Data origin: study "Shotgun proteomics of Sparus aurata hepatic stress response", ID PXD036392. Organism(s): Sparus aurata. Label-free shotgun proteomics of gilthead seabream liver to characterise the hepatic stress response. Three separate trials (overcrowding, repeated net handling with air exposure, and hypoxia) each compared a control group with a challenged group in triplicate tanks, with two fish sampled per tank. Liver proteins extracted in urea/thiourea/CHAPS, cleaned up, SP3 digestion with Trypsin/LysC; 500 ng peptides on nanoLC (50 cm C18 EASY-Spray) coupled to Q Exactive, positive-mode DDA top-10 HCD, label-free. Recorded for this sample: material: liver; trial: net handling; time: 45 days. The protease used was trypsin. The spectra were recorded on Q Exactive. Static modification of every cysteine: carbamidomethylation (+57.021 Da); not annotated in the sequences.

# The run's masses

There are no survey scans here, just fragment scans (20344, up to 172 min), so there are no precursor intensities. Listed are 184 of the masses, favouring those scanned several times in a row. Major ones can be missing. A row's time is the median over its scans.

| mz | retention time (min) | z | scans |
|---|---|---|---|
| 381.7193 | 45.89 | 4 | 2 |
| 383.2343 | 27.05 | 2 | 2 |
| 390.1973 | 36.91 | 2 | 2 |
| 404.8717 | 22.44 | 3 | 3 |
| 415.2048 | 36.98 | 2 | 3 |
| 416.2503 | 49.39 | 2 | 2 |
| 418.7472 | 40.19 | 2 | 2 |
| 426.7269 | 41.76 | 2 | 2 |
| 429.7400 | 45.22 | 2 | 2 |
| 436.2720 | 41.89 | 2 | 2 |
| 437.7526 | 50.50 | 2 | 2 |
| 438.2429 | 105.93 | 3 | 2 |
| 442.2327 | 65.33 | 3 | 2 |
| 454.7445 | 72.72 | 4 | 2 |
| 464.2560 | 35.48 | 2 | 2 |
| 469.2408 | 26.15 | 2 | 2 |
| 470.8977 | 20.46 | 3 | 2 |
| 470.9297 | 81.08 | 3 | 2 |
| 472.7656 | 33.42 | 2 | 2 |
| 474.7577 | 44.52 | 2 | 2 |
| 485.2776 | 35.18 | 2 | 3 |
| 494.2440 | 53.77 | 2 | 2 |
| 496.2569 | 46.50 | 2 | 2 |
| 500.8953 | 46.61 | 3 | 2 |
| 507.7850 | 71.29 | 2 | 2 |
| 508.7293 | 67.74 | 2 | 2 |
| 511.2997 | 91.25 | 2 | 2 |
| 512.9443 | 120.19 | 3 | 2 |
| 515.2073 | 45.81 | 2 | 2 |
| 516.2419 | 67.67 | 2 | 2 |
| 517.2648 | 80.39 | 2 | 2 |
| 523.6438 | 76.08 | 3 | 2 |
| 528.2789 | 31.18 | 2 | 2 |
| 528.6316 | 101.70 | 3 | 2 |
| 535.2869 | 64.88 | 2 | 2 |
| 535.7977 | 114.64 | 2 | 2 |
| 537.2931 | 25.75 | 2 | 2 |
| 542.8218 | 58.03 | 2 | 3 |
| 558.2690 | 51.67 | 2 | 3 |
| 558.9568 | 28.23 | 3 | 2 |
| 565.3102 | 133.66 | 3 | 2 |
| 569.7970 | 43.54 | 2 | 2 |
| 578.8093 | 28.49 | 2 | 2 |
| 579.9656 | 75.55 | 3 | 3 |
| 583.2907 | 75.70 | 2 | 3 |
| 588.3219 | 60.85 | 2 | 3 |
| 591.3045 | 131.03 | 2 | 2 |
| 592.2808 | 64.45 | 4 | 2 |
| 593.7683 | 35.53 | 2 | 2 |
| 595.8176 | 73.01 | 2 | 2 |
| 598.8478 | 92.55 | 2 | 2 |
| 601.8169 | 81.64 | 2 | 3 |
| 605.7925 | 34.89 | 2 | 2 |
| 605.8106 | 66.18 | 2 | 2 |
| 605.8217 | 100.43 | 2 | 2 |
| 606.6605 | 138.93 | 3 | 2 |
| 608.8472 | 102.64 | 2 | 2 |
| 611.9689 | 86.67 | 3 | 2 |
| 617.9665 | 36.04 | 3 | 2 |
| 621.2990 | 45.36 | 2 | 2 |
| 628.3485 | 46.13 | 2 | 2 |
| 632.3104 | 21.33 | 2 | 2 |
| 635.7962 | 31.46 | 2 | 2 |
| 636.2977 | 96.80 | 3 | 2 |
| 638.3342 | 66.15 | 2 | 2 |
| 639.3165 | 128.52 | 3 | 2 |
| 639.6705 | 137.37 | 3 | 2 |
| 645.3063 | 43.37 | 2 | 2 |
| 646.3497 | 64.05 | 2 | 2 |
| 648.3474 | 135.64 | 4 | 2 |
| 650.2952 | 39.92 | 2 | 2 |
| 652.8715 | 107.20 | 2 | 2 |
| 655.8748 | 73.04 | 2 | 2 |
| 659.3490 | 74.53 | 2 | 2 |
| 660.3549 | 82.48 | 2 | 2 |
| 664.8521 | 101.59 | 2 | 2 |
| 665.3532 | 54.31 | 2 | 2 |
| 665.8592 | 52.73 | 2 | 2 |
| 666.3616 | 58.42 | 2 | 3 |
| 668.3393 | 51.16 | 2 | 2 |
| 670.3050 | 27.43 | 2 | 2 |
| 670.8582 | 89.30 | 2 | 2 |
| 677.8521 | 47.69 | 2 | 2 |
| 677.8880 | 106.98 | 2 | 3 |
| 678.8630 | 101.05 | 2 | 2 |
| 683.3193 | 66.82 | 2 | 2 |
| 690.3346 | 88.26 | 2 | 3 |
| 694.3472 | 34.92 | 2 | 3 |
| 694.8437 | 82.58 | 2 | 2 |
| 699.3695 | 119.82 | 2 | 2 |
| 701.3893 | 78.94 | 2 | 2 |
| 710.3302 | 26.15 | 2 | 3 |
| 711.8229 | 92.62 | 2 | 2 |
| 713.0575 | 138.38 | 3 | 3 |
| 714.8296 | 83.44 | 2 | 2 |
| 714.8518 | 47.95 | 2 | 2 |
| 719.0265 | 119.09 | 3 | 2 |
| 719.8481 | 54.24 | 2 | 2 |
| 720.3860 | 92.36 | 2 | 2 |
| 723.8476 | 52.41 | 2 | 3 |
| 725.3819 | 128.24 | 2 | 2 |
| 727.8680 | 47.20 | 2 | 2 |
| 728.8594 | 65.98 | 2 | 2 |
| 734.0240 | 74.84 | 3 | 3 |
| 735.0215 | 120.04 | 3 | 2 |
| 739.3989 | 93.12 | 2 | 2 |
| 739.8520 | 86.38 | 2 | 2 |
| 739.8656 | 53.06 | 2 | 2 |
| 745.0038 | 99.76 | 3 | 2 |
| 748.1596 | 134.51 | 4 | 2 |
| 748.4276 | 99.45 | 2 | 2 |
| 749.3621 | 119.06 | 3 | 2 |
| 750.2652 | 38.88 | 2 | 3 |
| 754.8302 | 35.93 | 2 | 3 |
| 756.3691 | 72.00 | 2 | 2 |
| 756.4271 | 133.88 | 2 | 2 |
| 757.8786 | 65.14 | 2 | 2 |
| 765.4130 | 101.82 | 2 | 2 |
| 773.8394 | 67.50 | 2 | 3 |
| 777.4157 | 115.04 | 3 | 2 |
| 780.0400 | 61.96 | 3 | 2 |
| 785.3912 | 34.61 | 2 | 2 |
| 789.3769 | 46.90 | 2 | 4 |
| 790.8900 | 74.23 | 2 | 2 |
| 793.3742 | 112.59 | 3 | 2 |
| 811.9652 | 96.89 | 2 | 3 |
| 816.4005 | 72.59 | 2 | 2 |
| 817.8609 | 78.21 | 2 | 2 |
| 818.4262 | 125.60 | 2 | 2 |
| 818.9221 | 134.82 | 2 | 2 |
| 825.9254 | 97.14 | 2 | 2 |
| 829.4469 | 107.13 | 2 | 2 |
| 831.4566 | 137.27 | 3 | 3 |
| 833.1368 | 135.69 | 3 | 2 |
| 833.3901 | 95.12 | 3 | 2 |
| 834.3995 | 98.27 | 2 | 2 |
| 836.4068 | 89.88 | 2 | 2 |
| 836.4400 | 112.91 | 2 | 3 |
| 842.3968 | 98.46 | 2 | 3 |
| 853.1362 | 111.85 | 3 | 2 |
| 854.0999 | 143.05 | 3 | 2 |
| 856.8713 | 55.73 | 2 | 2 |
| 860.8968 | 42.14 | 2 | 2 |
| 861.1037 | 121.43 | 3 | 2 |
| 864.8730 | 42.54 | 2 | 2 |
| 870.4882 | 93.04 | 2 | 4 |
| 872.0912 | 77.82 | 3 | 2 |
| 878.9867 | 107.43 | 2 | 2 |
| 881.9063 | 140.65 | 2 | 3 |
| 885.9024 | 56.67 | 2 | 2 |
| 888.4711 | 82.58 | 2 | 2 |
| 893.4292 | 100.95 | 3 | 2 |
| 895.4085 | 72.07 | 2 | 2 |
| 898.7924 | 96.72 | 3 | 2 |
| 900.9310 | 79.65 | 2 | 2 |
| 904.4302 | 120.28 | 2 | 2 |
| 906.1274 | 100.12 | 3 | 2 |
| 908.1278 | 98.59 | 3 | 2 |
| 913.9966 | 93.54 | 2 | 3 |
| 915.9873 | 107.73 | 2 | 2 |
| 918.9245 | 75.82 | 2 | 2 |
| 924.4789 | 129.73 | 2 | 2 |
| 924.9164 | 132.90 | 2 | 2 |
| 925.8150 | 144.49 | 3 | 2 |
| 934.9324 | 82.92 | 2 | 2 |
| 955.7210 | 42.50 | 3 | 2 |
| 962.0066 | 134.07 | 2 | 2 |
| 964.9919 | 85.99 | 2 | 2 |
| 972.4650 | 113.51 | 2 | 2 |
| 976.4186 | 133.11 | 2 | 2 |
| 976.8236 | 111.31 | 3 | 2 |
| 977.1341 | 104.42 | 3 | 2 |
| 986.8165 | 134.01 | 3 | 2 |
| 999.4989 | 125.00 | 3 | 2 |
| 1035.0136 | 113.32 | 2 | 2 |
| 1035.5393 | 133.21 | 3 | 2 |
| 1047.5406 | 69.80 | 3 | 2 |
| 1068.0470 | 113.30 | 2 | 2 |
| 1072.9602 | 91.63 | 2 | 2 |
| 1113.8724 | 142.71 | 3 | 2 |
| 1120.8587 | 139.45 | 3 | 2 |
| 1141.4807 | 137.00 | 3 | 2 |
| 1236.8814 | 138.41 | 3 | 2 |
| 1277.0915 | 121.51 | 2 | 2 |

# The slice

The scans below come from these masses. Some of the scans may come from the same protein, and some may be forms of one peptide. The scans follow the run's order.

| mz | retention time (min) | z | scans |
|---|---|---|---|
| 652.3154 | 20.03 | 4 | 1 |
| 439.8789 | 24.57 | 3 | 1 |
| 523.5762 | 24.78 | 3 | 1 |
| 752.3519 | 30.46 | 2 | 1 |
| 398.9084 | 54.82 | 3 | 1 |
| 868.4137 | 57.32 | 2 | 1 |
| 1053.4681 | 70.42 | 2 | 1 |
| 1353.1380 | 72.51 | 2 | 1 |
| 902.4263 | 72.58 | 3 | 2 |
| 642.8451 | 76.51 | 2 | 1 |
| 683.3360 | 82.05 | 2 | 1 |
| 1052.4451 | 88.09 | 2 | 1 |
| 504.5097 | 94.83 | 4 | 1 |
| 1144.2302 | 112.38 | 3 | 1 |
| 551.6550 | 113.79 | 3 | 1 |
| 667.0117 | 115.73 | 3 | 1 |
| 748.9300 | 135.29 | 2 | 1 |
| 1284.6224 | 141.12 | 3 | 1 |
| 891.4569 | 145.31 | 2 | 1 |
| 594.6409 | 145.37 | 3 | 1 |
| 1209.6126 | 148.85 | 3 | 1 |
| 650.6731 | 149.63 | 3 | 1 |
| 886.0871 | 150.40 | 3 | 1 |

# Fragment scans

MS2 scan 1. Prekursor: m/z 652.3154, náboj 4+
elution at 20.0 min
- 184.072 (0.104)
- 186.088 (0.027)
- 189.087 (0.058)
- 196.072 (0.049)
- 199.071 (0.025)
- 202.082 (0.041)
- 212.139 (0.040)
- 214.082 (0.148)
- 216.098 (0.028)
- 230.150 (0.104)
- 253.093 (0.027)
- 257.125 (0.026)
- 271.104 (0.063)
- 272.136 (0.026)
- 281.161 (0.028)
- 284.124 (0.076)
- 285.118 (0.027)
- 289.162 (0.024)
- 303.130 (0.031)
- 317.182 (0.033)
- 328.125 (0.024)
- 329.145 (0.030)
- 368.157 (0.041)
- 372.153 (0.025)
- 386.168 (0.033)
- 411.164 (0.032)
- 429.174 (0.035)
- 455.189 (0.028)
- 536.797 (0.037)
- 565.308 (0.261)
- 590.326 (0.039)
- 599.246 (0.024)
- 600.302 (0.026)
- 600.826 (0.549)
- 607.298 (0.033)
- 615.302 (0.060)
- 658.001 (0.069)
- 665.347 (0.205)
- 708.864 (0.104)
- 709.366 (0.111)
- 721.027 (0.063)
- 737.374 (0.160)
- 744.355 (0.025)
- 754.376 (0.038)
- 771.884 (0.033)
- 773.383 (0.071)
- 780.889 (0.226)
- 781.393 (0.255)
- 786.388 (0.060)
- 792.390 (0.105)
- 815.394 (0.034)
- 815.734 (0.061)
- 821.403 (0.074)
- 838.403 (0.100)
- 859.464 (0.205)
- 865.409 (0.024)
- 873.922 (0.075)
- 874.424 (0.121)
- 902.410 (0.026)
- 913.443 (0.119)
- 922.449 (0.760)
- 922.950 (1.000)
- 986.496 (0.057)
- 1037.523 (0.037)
Match: GSSGGTSTKPADSGSEAGGRPATSTLNR (prob. 99%)
Interpreted peaks: 184.072 -> internal-SGG-H2O, 186.088 -> internal-AGG, 189.087 -> internal-TS, 202.082 -> internal-SGG, 212.139 -> internal-TK-H2O, 214.082 -> b3-H2O+, 216.098 -> internal-GGT, 230.150 -> internal-TK, 271.104 -> b4-H2O+, 272.136 -> y2-NH3+, 284.124 -> internal-PAD, 289.162 -> y2+, 303.130 -> internal-SGGT, 317.182 -> internal-STK, 328.125 -> b5-H2O+, 429.174 -> b6-H2O+, 536.797 -> y10++, 565.308 -> y11++, 590.326 -> y5+, 600.826 -> y12++, 615.302 -> y19+++, 658.001 -> y20+++, 665.347 -> y13++, 708.864 -> y14++, 709.366 -> y14++ isotope, 737.374 -> y15++, 754.376 -> y23+++, 771.884 -> y16-H2O++, 773.383 -> y24+++, 780.889 -> y16++, 781.393 -> y16++ isotope, 792.390 -> y25+++, 821.403 -> y26+++, 838.403 -> y17++, 859.464 -> y8+, 865.409 -> y18-NH3++, 873.922 -> y18++, 874.424 -> y18++ isotope, 913.443 -> b11-H2O+, 922.449 -> y19++, 922.950 -> y19++ isotope, 986.496 -> y20++

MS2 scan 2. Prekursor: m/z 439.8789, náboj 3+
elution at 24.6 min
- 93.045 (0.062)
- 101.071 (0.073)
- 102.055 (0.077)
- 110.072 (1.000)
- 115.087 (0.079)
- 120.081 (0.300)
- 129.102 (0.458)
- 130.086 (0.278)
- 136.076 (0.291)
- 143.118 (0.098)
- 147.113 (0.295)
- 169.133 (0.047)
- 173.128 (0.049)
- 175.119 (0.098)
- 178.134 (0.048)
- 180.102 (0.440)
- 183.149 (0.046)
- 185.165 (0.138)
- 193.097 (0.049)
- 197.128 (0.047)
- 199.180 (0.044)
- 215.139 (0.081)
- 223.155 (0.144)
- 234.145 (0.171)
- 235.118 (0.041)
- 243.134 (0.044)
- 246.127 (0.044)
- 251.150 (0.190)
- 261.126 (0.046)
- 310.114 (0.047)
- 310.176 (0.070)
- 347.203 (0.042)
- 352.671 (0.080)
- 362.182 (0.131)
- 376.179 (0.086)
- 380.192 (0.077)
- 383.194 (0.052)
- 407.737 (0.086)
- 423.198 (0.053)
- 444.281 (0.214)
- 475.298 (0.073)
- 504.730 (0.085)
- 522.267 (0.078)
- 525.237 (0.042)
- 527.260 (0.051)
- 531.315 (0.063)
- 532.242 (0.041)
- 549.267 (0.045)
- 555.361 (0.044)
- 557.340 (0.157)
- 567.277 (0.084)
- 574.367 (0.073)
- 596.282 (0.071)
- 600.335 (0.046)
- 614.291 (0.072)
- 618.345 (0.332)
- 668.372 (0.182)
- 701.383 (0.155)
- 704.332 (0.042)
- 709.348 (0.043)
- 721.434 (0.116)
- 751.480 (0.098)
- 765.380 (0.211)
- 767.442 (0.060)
Match: HLEFSHEQYK (prob. 99%)
Interpreted peaks: 101.071 -> immonium Q, 102.055 -> immonium E, 110.072 -> immonium H, 120.081 -> immonium F, 129.102 -> y1-H2O+, 130.086 -> y1-NH3+, 136.076 -> immonium Y, 147.113 -> y1+, 215.139 -> internal-LE-CO, 223.155 -> a2+, 243.134 -> internal-LE, 251.150 -> b2+, 310.176 -> y2+, 352.671 -> y5++, 362.182 -> b3-H2O+, 376.179 -> b6++, 380.192 -> b3+, 504.730 -> b8++, 525.237 -> y8-H2O++, 527.260 -> b4+, 549.267 -> y4-H2O+, 567.277 -> y4+, 596.282 -> b5-H2O+, 614.291 -> b5+, 704.332 -> y5+

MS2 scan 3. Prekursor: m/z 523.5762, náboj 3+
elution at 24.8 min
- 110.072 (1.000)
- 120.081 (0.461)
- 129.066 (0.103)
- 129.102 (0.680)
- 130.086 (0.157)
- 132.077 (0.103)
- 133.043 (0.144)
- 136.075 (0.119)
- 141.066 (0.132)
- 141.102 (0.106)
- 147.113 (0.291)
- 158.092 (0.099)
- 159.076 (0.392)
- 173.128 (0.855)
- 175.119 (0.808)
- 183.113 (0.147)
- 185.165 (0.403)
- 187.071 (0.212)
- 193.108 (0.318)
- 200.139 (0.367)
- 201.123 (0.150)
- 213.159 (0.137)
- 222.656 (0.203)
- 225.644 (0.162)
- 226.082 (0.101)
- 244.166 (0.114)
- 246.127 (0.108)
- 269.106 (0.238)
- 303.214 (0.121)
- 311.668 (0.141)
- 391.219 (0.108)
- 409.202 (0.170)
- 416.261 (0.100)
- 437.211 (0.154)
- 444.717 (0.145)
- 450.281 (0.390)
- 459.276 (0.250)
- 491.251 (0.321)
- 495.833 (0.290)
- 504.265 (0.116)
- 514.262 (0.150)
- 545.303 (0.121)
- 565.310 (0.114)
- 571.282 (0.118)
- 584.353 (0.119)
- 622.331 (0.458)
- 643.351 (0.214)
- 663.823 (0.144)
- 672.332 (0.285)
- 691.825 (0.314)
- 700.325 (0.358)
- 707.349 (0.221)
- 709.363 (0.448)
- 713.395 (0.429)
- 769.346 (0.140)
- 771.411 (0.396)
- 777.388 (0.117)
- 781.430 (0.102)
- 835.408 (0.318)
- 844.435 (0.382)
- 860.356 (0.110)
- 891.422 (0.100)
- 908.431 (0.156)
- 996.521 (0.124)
Match: DALRDECSGDFKR (prob. 99%)
Interpreted peaks: 120.081 -> immonium F, 133.043 -> immonium C(cam), 158.092 -> y1-NH3+, 159.076 -> a2+, 175.119 -> y1+, 187.071 -> b2+, 225.644 -> y3++, 303.214 -> y2+, 311.668 -> y5++, 450.281 -> y3+, 514.262 -> internal-LRDE, 565.310 -> y4+, 571.282 -> b5+, 622.331 -> y5+, 672.332 -> a6+, 691.825 -> y11++, 700.325 -> b6+, 709.363 -> y6+, 860.356 -> b7+
Another precursor seems to contribute: SINQQSGAHVELQR, charge 3, m/z 522.94; its peaks: 201.123 -> b2+, 416.261 -> y3+, 545.303 -> y4+, 781.430 -> y6+, 996.521 -> y9+

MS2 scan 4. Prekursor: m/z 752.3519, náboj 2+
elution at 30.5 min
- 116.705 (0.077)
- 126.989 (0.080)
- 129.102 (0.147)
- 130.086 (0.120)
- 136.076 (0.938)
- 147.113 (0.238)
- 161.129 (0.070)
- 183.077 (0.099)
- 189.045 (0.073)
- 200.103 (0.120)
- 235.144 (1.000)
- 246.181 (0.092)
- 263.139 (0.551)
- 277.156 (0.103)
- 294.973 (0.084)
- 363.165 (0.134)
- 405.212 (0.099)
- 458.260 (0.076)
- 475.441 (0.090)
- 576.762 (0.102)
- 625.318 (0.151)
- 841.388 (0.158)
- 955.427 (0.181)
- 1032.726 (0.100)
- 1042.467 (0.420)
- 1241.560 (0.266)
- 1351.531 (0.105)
Match: VYAQSNSESEYVK (prob. 99%)
Interpreted peaks: 129.102 -> y1-H2O+, 130.086 -> y1-NH3+, 136.076 -> immonium Y, 147.113 -> y1+, 200.103 -> internal-AQ, 235.144 -> a2+, 246.181 -> y2+, 263.139 -> b2+, 363.165 -> internal-YAQ, 576.762 -> y10-H2O++, 625.318 -> y5+, 841.388 -> y7+, 955.427 -> y8+, 1042.467 -> y9+, 1241.560 -> y11+

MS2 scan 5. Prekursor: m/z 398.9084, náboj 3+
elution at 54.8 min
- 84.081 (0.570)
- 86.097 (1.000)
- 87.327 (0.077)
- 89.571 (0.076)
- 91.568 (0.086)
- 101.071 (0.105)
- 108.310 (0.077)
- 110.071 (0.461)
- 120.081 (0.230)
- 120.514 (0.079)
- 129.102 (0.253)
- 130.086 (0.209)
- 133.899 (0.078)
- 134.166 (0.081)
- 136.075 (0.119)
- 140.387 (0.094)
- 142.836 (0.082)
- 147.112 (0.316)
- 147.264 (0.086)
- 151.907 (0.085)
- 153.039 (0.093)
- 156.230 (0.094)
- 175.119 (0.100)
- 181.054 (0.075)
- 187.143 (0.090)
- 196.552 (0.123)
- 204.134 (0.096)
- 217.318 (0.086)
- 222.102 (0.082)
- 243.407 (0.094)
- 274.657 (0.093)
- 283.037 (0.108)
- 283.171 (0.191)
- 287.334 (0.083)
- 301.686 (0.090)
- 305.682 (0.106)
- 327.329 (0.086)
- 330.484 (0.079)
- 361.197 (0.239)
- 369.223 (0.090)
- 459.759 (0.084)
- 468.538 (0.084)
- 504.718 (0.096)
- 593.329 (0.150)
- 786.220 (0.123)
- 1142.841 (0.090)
Match: no confident match

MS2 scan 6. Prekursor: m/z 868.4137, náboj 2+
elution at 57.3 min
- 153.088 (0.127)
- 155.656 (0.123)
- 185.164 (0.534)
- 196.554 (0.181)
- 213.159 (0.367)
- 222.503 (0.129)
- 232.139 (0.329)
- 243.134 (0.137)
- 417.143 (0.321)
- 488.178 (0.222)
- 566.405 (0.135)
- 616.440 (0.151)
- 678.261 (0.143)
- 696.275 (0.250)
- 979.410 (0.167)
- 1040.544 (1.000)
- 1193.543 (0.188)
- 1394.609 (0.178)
Match: (ac)-MNEAAHPQVIQAGDGR (prob. 90%)
Interpreted peaks: 185.164 -> internal-VI-CO, 213.159 -> internal-VI, 232.139 -> y2+, 417.143 -> b3+, 488.178 -> b4+, 678.261 -> b6-H2O+, 696.275 -> b6+, 1040.544 -> y10+

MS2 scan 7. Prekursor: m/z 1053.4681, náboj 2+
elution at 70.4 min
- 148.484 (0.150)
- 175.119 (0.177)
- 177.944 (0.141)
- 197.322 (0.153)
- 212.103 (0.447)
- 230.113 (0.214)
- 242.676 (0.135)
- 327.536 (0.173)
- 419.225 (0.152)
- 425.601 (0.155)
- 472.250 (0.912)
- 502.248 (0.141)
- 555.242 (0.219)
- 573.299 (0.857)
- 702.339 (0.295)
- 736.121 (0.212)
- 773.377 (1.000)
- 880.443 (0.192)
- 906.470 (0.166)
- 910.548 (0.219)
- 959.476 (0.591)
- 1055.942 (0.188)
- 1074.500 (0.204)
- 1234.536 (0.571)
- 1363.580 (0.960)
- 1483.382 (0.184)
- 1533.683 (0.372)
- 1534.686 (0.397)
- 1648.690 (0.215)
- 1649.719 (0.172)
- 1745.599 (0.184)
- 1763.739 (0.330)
Match: GTALDDGIECDSVAETPAER (prob. 99%)
Interpreted peaks: 175.119 -> y1+, 212.103 -> b3-H2O+, 230.113 -> b3+, 472.250 -> y4+, 555.242 -> b6-H2O+, 573.299 -> y5+, 702.339 -> y6+, 773.377 -> y7+, 959.476 -> y9+, 1074.500 -> y10+, 1234.536 -> y11+, 1363.580 -> y12+, 1533.683 -> y14+, 1534.686 -> y14+ isotope, 1763.739 -> y16+

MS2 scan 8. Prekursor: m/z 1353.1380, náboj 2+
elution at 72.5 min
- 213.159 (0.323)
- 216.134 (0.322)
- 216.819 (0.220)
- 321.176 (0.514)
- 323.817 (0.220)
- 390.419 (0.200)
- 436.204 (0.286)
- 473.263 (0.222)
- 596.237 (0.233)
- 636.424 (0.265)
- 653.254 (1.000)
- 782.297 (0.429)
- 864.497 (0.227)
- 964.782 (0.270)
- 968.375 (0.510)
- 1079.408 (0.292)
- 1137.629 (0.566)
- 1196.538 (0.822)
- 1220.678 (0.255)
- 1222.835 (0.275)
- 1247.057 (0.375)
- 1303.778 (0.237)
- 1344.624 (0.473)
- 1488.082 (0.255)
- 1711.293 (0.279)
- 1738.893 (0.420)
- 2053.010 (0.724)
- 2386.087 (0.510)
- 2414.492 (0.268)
Match: VLTPTQVQNRPTCIEWEGCDSSK (prob. 90%)
Interpreted peaks: 213.159 -> b2+, 216.134 -> y2-H2O+, 321.176 -> y3+, 436.204 -> y4+, 596.237 -> y5+, 653.254 -> y6+, 782.297 -> y7+, 968.375 -> y8+, 1079.408 -> y9-H2O+, 1137.629 -> b10+, 1196.538 -> y20++, 1247.057 -> y21++, 1344.624 -> prec-NH3++, 2053.010 -> b17+

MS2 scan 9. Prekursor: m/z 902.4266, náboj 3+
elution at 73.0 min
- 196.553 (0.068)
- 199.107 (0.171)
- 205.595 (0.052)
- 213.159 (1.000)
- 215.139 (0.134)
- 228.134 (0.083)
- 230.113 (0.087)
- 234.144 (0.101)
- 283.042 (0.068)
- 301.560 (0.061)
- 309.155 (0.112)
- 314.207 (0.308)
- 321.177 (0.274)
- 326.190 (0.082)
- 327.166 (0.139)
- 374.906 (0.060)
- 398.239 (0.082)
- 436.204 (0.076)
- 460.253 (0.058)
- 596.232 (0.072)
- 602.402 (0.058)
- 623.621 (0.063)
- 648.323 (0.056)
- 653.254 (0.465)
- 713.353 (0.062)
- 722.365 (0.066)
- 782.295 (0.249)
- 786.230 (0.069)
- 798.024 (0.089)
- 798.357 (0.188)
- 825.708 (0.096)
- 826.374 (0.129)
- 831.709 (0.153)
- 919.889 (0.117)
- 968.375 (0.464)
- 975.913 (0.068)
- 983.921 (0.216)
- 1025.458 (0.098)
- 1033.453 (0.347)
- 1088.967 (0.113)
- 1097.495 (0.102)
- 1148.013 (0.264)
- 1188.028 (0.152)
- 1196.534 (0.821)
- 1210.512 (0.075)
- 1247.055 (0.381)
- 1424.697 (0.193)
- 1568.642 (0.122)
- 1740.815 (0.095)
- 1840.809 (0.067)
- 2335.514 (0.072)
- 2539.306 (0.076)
Same neutral mass as scan 8, at another charge and at about the same time. Shared peaks include scan 8's y3+, y4+, y5+, y6+, y7+, y8+, y20++ and y21++.
Match: VLTPTQVQNRPTCIEWEGCDSSK (prob. 99%)
Interpreted peaks: 199.107 -> internal-TP, 213.159 -> b2+, 215.139 -> internal-LT, 228.134 -> internal-QV, 230.113 -> internal-TQ, 234.144 -> y2+, 309.155 -> internal-PTQ-H2O, 314.207 -> b3+, 321.177 -> y3+, 327.166 -> internal-PTQ, 436.204 -> y4+, 596.232 -> y5+, 653.254 -> y6+, 782.295 -> y7+, 798.024 -> y20+++, 798.357 -> y20+++ isotope, 831.709 -> y21+++, 919.889 -> y15++, 968.375 -> y8+, 983.921 -> y16++, 1033.453 -> y17++, 1088.967 -> y18-NH3++, 1097.495 -> y18++, 1148.013 -> y19++, 1188.028 -> y20-NH3++, 1196.534 -> y20++, 1210.512 -> y10+, 1247.055 -> y21++, 1568.642 -> y13+

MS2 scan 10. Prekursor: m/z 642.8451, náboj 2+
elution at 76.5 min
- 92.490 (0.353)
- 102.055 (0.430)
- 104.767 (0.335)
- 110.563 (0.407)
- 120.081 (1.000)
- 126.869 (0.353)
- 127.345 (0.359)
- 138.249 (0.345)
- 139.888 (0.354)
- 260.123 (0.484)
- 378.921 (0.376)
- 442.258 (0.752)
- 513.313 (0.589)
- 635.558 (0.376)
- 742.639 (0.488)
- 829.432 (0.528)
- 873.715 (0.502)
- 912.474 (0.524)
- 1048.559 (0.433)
Match: TGTLPTLQYYK (prob. 60%)
Interpreted peaks: 260.123 -> b3+, 912.474 -> y7+

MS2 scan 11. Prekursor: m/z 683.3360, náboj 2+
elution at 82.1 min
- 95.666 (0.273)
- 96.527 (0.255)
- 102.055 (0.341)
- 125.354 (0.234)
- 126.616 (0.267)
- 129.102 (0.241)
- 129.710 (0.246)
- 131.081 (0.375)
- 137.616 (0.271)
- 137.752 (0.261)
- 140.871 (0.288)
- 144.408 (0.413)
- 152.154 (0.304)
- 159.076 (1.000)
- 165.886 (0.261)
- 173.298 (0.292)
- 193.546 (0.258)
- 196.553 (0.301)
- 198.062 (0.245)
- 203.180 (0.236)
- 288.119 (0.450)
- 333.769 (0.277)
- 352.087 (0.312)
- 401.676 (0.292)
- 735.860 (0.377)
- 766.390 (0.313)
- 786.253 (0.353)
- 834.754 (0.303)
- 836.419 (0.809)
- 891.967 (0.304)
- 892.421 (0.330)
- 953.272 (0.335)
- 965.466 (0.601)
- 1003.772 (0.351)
Match: SAELEAESNLFR (prob. 90%)
Interpreted peaks: 102.055 -> immonium E, 131.081 -> a2+, 159.076 -> b2+, 288.119 -> b3+, 836.419 -> y7+, 965.466 -> y8+

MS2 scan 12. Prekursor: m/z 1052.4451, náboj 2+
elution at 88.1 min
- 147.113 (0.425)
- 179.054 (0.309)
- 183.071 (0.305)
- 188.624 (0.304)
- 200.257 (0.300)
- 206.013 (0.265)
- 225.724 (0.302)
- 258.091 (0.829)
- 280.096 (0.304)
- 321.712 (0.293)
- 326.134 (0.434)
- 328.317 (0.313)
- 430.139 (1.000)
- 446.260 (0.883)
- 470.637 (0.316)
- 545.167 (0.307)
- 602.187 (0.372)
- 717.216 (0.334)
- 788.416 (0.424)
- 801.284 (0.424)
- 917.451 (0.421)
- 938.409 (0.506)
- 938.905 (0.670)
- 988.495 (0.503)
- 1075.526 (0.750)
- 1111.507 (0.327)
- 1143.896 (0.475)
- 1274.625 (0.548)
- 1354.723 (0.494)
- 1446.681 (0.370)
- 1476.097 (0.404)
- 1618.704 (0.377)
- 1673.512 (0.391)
Match: (ac)-ADPCGDGDAQSAEDQVDALK (prob. 99%)
Interpreted peaks: 147.113 -> y1+, 326.134 -> b3+, 430.139 -> internal-DPCG, 446.260 -> y4+, 602.187 -> internal-PCGDGD, 788.416 -> y7+, 917.451 -> y8+, 938.409 -> y18++, 938.905 -> y18++ isotope, 988.495 -> y9+, 1075.526 -> y10+, 1274.625 -> y12+, 1446.681 -> y14+, 1618.704 -> y16+

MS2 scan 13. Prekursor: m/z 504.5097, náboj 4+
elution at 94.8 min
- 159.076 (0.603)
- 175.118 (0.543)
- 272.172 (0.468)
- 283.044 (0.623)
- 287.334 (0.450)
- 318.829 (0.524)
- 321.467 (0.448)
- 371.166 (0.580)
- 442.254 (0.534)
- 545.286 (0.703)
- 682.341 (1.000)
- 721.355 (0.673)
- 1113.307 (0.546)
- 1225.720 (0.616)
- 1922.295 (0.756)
Match: TGSVTKPDWTFLHCLPR (prob. 90%)
Interpreted peaks: 159.076 -> b2+, 175.118 -> y1+, 272.172 -> y2+, 545.286 -> y4+, 682.341 -> y5+, 721.355 -> y11++

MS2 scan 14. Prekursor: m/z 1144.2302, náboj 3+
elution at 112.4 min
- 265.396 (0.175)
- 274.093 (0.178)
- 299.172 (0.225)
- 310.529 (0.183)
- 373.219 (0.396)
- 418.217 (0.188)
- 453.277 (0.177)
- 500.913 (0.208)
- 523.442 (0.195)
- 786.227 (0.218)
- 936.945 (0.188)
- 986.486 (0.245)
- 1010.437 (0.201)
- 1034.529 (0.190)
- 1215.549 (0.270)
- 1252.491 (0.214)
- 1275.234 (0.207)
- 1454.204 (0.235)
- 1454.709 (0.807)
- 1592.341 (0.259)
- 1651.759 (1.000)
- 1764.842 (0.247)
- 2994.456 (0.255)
Match: GQLPQPYDSGPLATQIIPAHMNDQNLEEPTR (prob. 60%)
Interpreted peaks: 299.172 -> b3+, 373.219 -> y3+, 986.486 -> y8+, 1034.529 -> b20-NH3++, 1215.549 -> y10+, 1454.204 -> y26++, 1651.759 -> y14+, 1764.842 -> y15+

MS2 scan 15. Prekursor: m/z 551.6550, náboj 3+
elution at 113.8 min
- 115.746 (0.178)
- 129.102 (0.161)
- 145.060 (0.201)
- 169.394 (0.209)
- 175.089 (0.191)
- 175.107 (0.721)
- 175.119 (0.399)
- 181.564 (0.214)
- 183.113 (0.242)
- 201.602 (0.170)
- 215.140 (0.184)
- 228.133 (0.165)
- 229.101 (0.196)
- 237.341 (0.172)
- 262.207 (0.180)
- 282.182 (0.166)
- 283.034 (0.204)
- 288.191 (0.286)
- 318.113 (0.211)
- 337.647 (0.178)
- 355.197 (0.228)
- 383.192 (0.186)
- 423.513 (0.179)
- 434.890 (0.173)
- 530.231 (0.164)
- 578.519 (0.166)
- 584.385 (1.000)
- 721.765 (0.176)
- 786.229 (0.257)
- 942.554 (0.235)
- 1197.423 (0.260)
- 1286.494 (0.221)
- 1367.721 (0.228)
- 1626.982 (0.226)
Match: LNEILQNMLPALKR (prob. 90%)
Interpreted peaks: 175.119 -> y1+, 228.133 -> b2+, 282.182 -> internal-LPA, 584.385 -> y5+, 942.554 -> y8+

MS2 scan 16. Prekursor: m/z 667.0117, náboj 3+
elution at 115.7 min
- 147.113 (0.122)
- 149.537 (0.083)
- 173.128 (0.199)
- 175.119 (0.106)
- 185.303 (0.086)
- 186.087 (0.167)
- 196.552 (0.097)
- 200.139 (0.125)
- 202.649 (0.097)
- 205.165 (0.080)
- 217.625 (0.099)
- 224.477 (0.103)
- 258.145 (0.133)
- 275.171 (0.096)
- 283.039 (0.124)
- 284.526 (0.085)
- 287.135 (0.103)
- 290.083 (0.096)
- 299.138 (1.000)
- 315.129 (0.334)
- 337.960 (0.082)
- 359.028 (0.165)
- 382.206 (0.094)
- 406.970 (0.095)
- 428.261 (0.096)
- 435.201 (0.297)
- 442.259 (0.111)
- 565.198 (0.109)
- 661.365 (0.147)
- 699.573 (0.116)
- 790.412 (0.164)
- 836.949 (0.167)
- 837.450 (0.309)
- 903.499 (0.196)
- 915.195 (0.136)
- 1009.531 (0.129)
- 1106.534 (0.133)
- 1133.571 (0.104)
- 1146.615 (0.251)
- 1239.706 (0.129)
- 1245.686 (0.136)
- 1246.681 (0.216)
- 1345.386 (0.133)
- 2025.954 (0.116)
Match: YYGGAEIVDKIELLCQK (prob. 99%)
Interpreted peaks: 147.113 -> y1+, 186.087 -> internal-GGA, 258.145 -> y2-NH3+, 275.171 -> y2+, 299.138 -> a2+, 315.129 -> internal-GGAE, 435.201 -> y3+, 661.365 -> y5+, 790.412 -> y6+, 836.949 -> y15++, 837.450 -> y15++ isotope, 903.499 -> y7+, 1146.615 -> y9+, 1245.686 -> y10+

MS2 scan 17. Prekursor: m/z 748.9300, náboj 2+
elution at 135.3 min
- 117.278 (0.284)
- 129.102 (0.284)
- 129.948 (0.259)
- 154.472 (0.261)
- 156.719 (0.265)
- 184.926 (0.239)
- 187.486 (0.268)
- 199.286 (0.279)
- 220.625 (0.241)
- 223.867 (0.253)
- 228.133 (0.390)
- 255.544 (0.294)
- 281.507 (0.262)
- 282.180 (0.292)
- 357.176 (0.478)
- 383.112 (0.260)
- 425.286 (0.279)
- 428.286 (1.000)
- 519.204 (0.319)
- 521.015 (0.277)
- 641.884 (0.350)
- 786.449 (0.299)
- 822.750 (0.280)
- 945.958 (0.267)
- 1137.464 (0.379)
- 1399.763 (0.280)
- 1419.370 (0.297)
Relative to scan 15, this peptide measures about 156.10 Da lighter. The peaks in common include scan 15's b2+. Shifted by that mass: that scan's y5+ to 428.286 (y4+ here), y8+ to 786.449 (y7+ here).
Match: LNEILQNMLPALK (prob. 90%)
Interpreted peaks: 129.102 -> y1-H2O+, 228.133 -> b2+, 282.180 -> internal-LPA, 357.176 -> b3+, 428.286 -> y4+, 786.449 -> y7+

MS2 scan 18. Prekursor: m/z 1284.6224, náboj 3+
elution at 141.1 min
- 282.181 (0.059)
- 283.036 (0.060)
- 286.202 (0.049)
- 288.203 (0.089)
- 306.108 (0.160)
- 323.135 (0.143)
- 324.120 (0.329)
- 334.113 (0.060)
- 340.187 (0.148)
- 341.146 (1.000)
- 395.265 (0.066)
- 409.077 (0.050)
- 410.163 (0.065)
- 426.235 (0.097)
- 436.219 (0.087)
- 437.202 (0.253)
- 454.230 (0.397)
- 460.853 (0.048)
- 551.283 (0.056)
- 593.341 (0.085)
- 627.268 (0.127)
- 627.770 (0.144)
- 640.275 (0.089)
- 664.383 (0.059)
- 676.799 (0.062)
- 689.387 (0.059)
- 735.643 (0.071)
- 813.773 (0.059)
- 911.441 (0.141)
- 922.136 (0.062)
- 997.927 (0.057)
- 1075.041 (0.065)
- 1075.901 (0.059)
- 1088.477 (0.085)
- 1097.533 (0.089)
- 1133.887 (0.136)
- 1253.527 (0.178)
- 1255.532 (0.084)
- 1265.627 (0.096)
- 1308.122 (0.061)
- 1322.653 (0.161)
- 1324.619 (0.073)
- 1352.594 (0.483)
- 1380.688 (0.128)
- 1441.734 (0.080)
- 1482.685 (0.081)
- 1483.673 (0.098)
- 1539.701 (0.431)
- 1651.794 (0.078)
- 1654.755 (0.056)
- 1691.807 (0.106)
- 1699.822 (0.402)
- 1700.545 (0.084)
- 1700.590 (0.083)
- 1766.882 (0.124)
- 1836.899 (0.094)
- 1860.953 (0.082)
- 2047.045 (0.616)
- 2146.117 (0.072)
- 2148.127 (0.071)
Match: NPELPPANEMPESYHVPIALIGCGPASVSCASFLAR (prob. 90%)
Interpreted peaks: 282.181 -> internal-PIA, 323.135 -> b3-H2O+, 324.120 -> b3-NH3+, 340.187 -> internal-PEL, 341.146 -> b3+, 395.265 -> internal-PIAL, 426.235 -> a4+, 436.219 -> b4-H2O+, 437.202 -> b4-NH3+, 454.230 -> b4+, 551.283 -> b5+, 593.341 -> y5+, 640.275 -> internal-PPANEM, 664.383 -> y6+, 911.441 -> y8+, 1097.533 -> y10+, 1265.627 -> y12+, 1322.653 -> y13+, 1482.685 -> y14+, 1539.701 -> y15+, 1699.822 -> y32++, 1836.899 -> y18+, 2047.045 -> y20+, 2146.117 -> y21+

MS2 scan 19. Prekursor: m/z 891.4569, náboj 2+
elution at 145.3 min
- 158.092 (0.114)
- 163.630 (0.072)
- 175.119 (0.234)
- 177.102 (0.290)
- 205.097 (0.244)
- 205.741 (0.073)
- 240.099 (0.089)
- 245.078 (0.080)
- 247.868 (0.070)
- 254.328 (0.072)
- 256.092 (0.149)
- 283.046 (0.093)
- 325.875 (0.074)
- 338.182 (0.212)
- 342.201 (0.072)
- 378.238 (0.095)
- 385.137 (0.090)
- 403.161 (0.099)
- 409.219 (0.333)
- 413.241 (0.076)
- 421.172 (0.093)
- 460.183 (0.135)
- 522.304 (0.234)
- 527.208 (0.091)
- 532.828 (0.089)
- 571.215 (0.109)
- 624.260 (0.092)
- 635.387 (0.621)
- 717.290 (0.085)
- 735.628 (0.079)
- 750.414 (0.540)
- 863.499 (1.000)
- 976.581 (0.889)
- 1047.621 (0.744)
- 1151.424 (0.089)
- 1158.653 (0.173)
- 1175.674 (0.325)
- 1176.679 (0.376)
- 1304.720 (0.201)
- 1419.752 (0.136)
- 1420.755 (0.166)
Match: GFGTDEQAIIDILAYR (prob. 99%)
Interpreted peaks: 158.092 -> y1-NH3+, 175.119 -> y1+, 177.102 -> a2+, 205.097 -> b2+, 245.078 -> internal-DE, 338.182 -> y2+, 342.201 -> internal-IID, 409.219 -> y3+, 413.241 -> internal-AIID, 421.172 -> internal-FGTD, 460.183 -> b5-H2O+, 522.304 -> y4+, 635.387 -> y5+, 717.290 -> b7-H2O+, 750.414 -> y6+, 863.499 -> y7+, 976.581 -> y8+, 1047.621 -> y9+, 1158.653 -> y10-NH3+, 1175.674 -> y10+, 1176.679 -> y10+ isotope, 1304.720 -> y11+, 1419.752 -> y12+, 1420.755 -> y12+ isotope

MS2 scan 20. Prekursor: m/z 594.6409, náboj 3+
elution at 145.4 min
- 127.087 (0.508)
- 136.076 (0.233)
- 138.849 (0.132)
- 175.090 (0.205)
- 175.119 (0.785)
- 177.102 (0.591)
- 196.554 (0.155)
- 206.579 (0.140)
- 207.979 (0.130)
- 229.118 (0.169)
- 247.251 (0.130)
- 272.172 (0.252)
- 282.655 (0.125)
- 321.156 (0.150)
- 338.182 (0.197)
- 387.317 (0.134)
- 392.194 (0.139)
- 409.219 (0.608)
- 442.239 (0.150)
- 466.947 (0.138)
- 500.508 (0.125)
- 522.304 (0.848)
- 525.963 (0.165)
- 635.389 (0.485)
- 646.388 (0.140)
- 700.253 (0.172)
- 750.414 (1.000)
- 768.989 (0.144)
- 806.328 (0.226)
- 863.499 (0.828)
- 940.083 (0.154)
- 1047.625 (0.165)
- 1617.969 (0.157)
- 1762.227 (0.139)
Same neutral mass as scan 19, at another charge and at about the same time. Shared peaks include that scan's y1+, y2+, y3+, y4+, y5+, y6+, y7+ and y9+.
Match: GFGTDEQAIIDILAYR (prob. 99%)
Interpreted peaks: 136.076 -> immonium Y, 175.119 -> y1+, 177.102 -> a2+, 229.118 -> internal-ID, 321.156 -> y2-NH3+, 338.182 -> y2+, 392.194 -> y3-NH3+, 409.219 -> y3+, 522.304 -> y4+, 635.389 -> y5+, 750.414 -> y6+, 806.328 -> b8+, 863.499 -> y7+, 1047.625 -> y9+

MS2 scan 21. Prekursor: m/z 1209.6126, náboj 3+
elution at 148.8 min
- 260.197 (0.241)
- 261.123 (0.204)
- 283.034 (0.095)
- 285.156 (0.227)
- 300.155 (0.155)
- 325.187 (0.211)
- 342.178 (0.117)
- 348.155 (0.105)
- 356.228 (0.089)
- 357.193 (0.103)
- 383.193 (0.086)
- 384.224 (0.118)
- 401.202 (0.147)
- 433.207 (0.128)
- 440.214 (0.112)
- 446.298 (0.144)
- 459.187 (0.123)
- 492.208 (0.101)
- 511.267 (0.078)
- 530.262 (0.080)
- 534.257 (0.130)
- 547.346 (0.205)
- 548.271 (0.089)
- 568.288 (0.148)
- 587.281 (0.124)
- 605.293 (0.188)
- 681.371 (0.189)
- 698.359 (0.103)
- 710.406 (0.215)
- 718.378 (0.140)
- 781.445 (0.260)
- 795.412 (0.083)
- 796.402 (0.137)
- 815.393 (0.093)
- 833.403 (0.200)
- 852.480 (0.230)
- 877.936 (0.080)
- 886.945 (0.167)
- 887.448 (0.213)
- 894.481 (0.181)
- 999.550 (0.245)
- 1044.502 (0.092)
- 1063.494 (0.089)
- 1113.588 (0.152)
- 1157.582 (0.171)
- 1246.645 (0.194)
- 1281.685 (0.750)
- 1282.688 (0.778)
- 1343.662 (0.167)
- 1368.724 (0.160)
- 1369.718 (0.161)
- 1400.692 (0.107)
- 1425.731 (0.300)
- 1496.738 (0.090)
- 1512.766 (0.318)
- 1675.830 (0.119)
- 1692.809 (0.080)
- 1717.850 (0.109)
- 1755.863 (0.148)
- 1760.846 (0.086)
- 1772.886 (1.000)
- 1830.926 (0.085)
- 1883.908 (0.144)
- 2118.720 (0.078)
Match: ALDTFGLDPNLWGINVQPYSGSPANFAAYTSVLK (prob. 99%)
Interpreted peaks: 260.197 -> y2+, 261.123 -> internal-PY, 285.156 -> internal-GIN, 300.155 -> b3+, 325.187 -> internal-PNL, 342.178 -> internal-NVQ, 348.155 -> internal-PYS, 357.193 -> internal-LWG, 383.193 -> b4-H2O+, 384.224 -> internal-GINV, 401.202 -> b4+, 433.207 -> internal-FGLD, 440.214 -> internal-LDPN, 446.298 -> y4+, 492.208 -> internal-PYSGS, 511.267 -> internal-PNLW, 530.262 -> b5-H2O+, 547.346 -> y5+, 548.271 -> b5+, 568.288 -> internal-PNLWG, 587.281 -> b6-H2O+, 605.293 -> b6+, 681.371 -> internal-PNLWGI, 710.406 -> y6+, 718.378 -> b7+, 781.445 -> y7+, 815.393 -> b8-H2O+, 833.403 -> b8+, 852.480 -> y8+, 877.936 -> y17-H2O++, 886.945 -> y17++, 887.448 -> y17++ isotope, 999.550 -> y9+, 1044.502 -> b10+, 1113.588 -> y10+, 1157.582 -> b11+, 1281.685 -> y12+, 1282.688 -> y12+ isotope, 1343.662 -> b12+, 1368.724 -> y13+, 1369.718 -> y13+ isotope, 1400.692 -> b13+, 1425.731 -> y14+, 1496.738 -> b14-NH3+, 1512.766 -> y15+, 1675.830 -> y16+, 1755.863 -> y17-NH3+, 1772.886 -> y17+, 1883.908 -> y18-NH3+

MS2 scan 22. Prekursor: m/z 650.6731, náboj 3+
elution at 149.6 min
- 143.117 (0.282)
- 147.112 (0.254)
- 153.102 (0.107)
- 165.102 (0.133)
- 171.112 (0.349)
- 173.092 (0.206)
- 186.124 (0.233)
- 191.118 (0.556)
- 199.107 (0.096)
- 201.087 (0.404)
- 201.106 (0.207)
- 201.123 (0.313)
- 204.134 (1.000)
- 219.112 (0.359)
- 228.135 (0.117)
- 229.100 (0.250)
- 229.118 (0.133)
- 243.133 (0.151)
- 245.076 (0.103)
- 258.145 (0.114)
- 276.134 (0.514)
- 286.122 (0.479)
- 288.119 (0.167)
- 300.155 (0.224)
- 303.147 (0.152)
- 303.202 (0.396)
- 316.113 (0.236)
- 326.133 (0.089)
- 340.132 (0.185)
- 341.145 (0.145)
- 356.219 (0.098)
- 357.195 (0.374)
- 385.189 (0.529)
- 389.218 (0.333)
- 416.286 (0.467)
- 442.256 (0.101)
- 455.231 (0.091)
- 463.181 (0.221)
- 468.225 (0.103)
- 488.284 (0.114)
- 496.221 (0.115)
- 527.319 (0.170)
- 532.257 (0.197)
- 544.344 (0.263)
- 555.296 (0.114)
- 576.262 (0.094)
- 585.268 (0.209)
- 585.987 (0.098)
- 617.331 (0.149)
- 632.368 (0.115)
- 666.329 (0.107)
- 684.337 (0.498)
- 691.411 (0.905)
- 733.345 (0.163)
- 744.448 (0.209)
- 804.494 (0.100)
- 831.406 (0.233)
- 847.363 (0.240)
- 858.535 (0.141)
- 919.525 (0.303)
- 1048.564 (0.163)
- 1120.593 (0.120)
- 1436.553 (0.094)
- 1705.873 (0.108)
Match: VAEPMGVFAEDIFQLVGK (prob. 99%)
Interpreted peaks: 143.117 -> a2+, 147.112 -> y1+, 153.102 -> b2-H2O+, 171.112 -> b2+, 186.124 -> y2-H2O+, 204.134 -> y2+, 286.122 -> internal-PMG, 300.155 -> b3+, 303.202 -> y3+, 316.113 -> internal-AED, 385.189 -> internal-PMGV, 389.218 -> internal-IFQ, 416.286 -> y4+, 463.181 -> internal-FAED, 488.284 -> internal-FQLV, 527.319 -> y5-NH3+, 532.257 -> internal-PMGVF, 544.344 -> y5+, 585.268 -> b6+, 666.329 -> b7-H2O+, 684.337 -> b7+, 691.411 -> y6+, 804.494 -> y7+, 831.406 -> b8+, 919.525 -> y8+, 1048.564 -> y9+

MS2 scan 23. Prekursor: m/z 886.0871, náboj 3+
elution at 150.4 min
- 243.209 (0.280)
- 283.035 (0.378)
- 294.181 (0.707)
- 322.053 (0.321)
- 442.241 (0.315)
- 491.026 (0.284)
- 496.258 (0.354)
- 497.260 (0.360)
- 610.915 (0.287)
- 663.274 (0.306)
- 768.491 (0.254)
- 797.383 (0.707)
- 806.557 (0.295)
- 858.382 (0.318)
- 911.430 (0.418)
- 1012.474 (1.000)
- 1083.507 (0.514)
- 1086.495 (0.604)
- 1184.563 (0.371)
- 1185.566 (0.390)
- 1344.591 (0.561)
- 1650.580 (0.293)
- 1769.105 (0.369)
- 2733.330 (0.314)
Match: GAGTDEDVLVEILCTATNSDVAMFK (prob. 90%)
Interpreted peaks: 294.181 -> y2+, 496.258 -> y4+, 797.383 -> y7+, 858.382 -> b9+, 911.430 -> y8+, 1012.474 -> y9+, 1083.507 -> y10+, 1086.495 -> b11+, 1184.563 -> y11+, 1185.566 -> y21++, 1344.591 -> y12+

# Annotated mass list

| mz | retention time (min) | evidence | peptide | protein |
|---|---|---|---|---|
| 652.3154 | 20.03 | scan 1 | GSSGGTSTKPADSGSEAGGRPATSTLNR | EIF4G1 |
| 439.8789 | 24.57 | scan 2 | HLEFSHEQYK | NANS |
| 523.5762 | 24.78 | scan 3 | DALRDECSGDFKR | anxa13 |
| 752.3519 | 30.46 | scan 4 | VYAQSNSESEYVK | CYP4V2 |
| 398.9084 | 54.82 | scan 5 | unassigned | - |
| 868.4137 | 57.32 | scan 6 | (ac)-MNEAAHPQVIQAGDGR | rassf6 |
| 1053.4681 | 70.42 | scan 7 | GTALDDGIECDSVAETPAER | CASP3 |
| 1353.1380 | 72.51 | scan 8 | VLTPTQVQNRPTCIEWEGCDSSK | pebp1 |
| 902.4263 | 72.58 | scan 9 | VLTPTQVQNRPTCIEWEGCDSSK | pebp1 |
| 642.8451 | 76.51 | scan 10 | TGTLPTLQYYK (uncertain) | EIF4G1, if the peptide is right |
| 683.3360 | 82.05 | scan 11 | SAELEAESNLFR | rassf6 |
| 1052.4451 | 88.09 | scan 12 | (ac)-ADPCGDGDAQSAEDQVDALK | CASP3 |
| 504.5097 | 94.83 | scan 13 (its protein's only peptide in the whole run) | TGSVTKPDWTFLHCLPR | OTC (rests on one peptide) |
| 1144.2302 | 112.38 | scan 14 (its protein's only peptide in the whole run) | GQLPQPYDSGPLATQIIPAHMNDQNLEEPTR (uncertain) | ALG9, if the peptide is right (rests on one peptide) |
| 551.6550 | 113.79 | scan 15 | LNEILQNMLPALKR | apobb.1 |
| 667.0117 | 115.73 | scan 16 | YYGGAEIVDKIELLCQK | SHMT2 |
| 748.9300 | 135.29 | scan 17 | LNEILQNMLPALK | apobb.1 |
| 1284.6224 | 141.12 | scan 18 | NPELPPANEMPESYHVPIALIGCGPASVSCASFLAR | DPYD |
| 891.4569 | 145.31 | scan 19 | GFGTDEQAIIDILAYR | anxa13 |
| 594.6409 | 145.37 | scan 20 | GFGTDEQAIIDILAYR | anxa13 |
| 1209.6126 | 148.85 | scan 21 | ALDTFGLDPNLWGINVQPYSGSPANFAAYTSVLK | SHMT2 |
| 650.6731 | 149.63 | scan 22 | VAEPMGVFAEDIFQLVGK | NANS |
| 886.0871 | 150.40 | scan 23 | GAGTDEDVLVEILCTATNSDVAMFK | anxa13 |

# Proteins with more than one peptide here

- Scans 2 and 22: 2 peptides of N-acetylneuraminate-9-phosphate synthase (NANS, A0A671UX62). These scans cover residues 87-96 and 316-333 of its 359 residues.
- Scans 3, 19, 20 and 23: 3 peptides of Annexin (anxa13, A0A671X5Q3). These scans cover residues 57-72, 129-153 and 325-337 of its 344 residues.
- Scans 6 and 11: 2 peptides of Ras association domain family member 6 (rassf6, A0A671VXJ3). These scans cover residues 1-16 and 148-159 of its 346 residues.
- Scans 7 and 12: 2 peptides of Caspase-3 (CASP3, A0A671VEE6). These scans cover residues 2-21 and 180-199 of its 290 residues.
- Scans 15 and 17: 2 peptides of Vitellogenin domain-containing protein (apobb.1, A0A671W882). These scans cover residues 691-704 of its 3768 residues.
- Scans 16 and 21: 2 peptides of Serine hydroxymethyltransferase (SHMT2, A0A671VP96). These scans cover residues 152-168 and 170-203 of its 550 residues.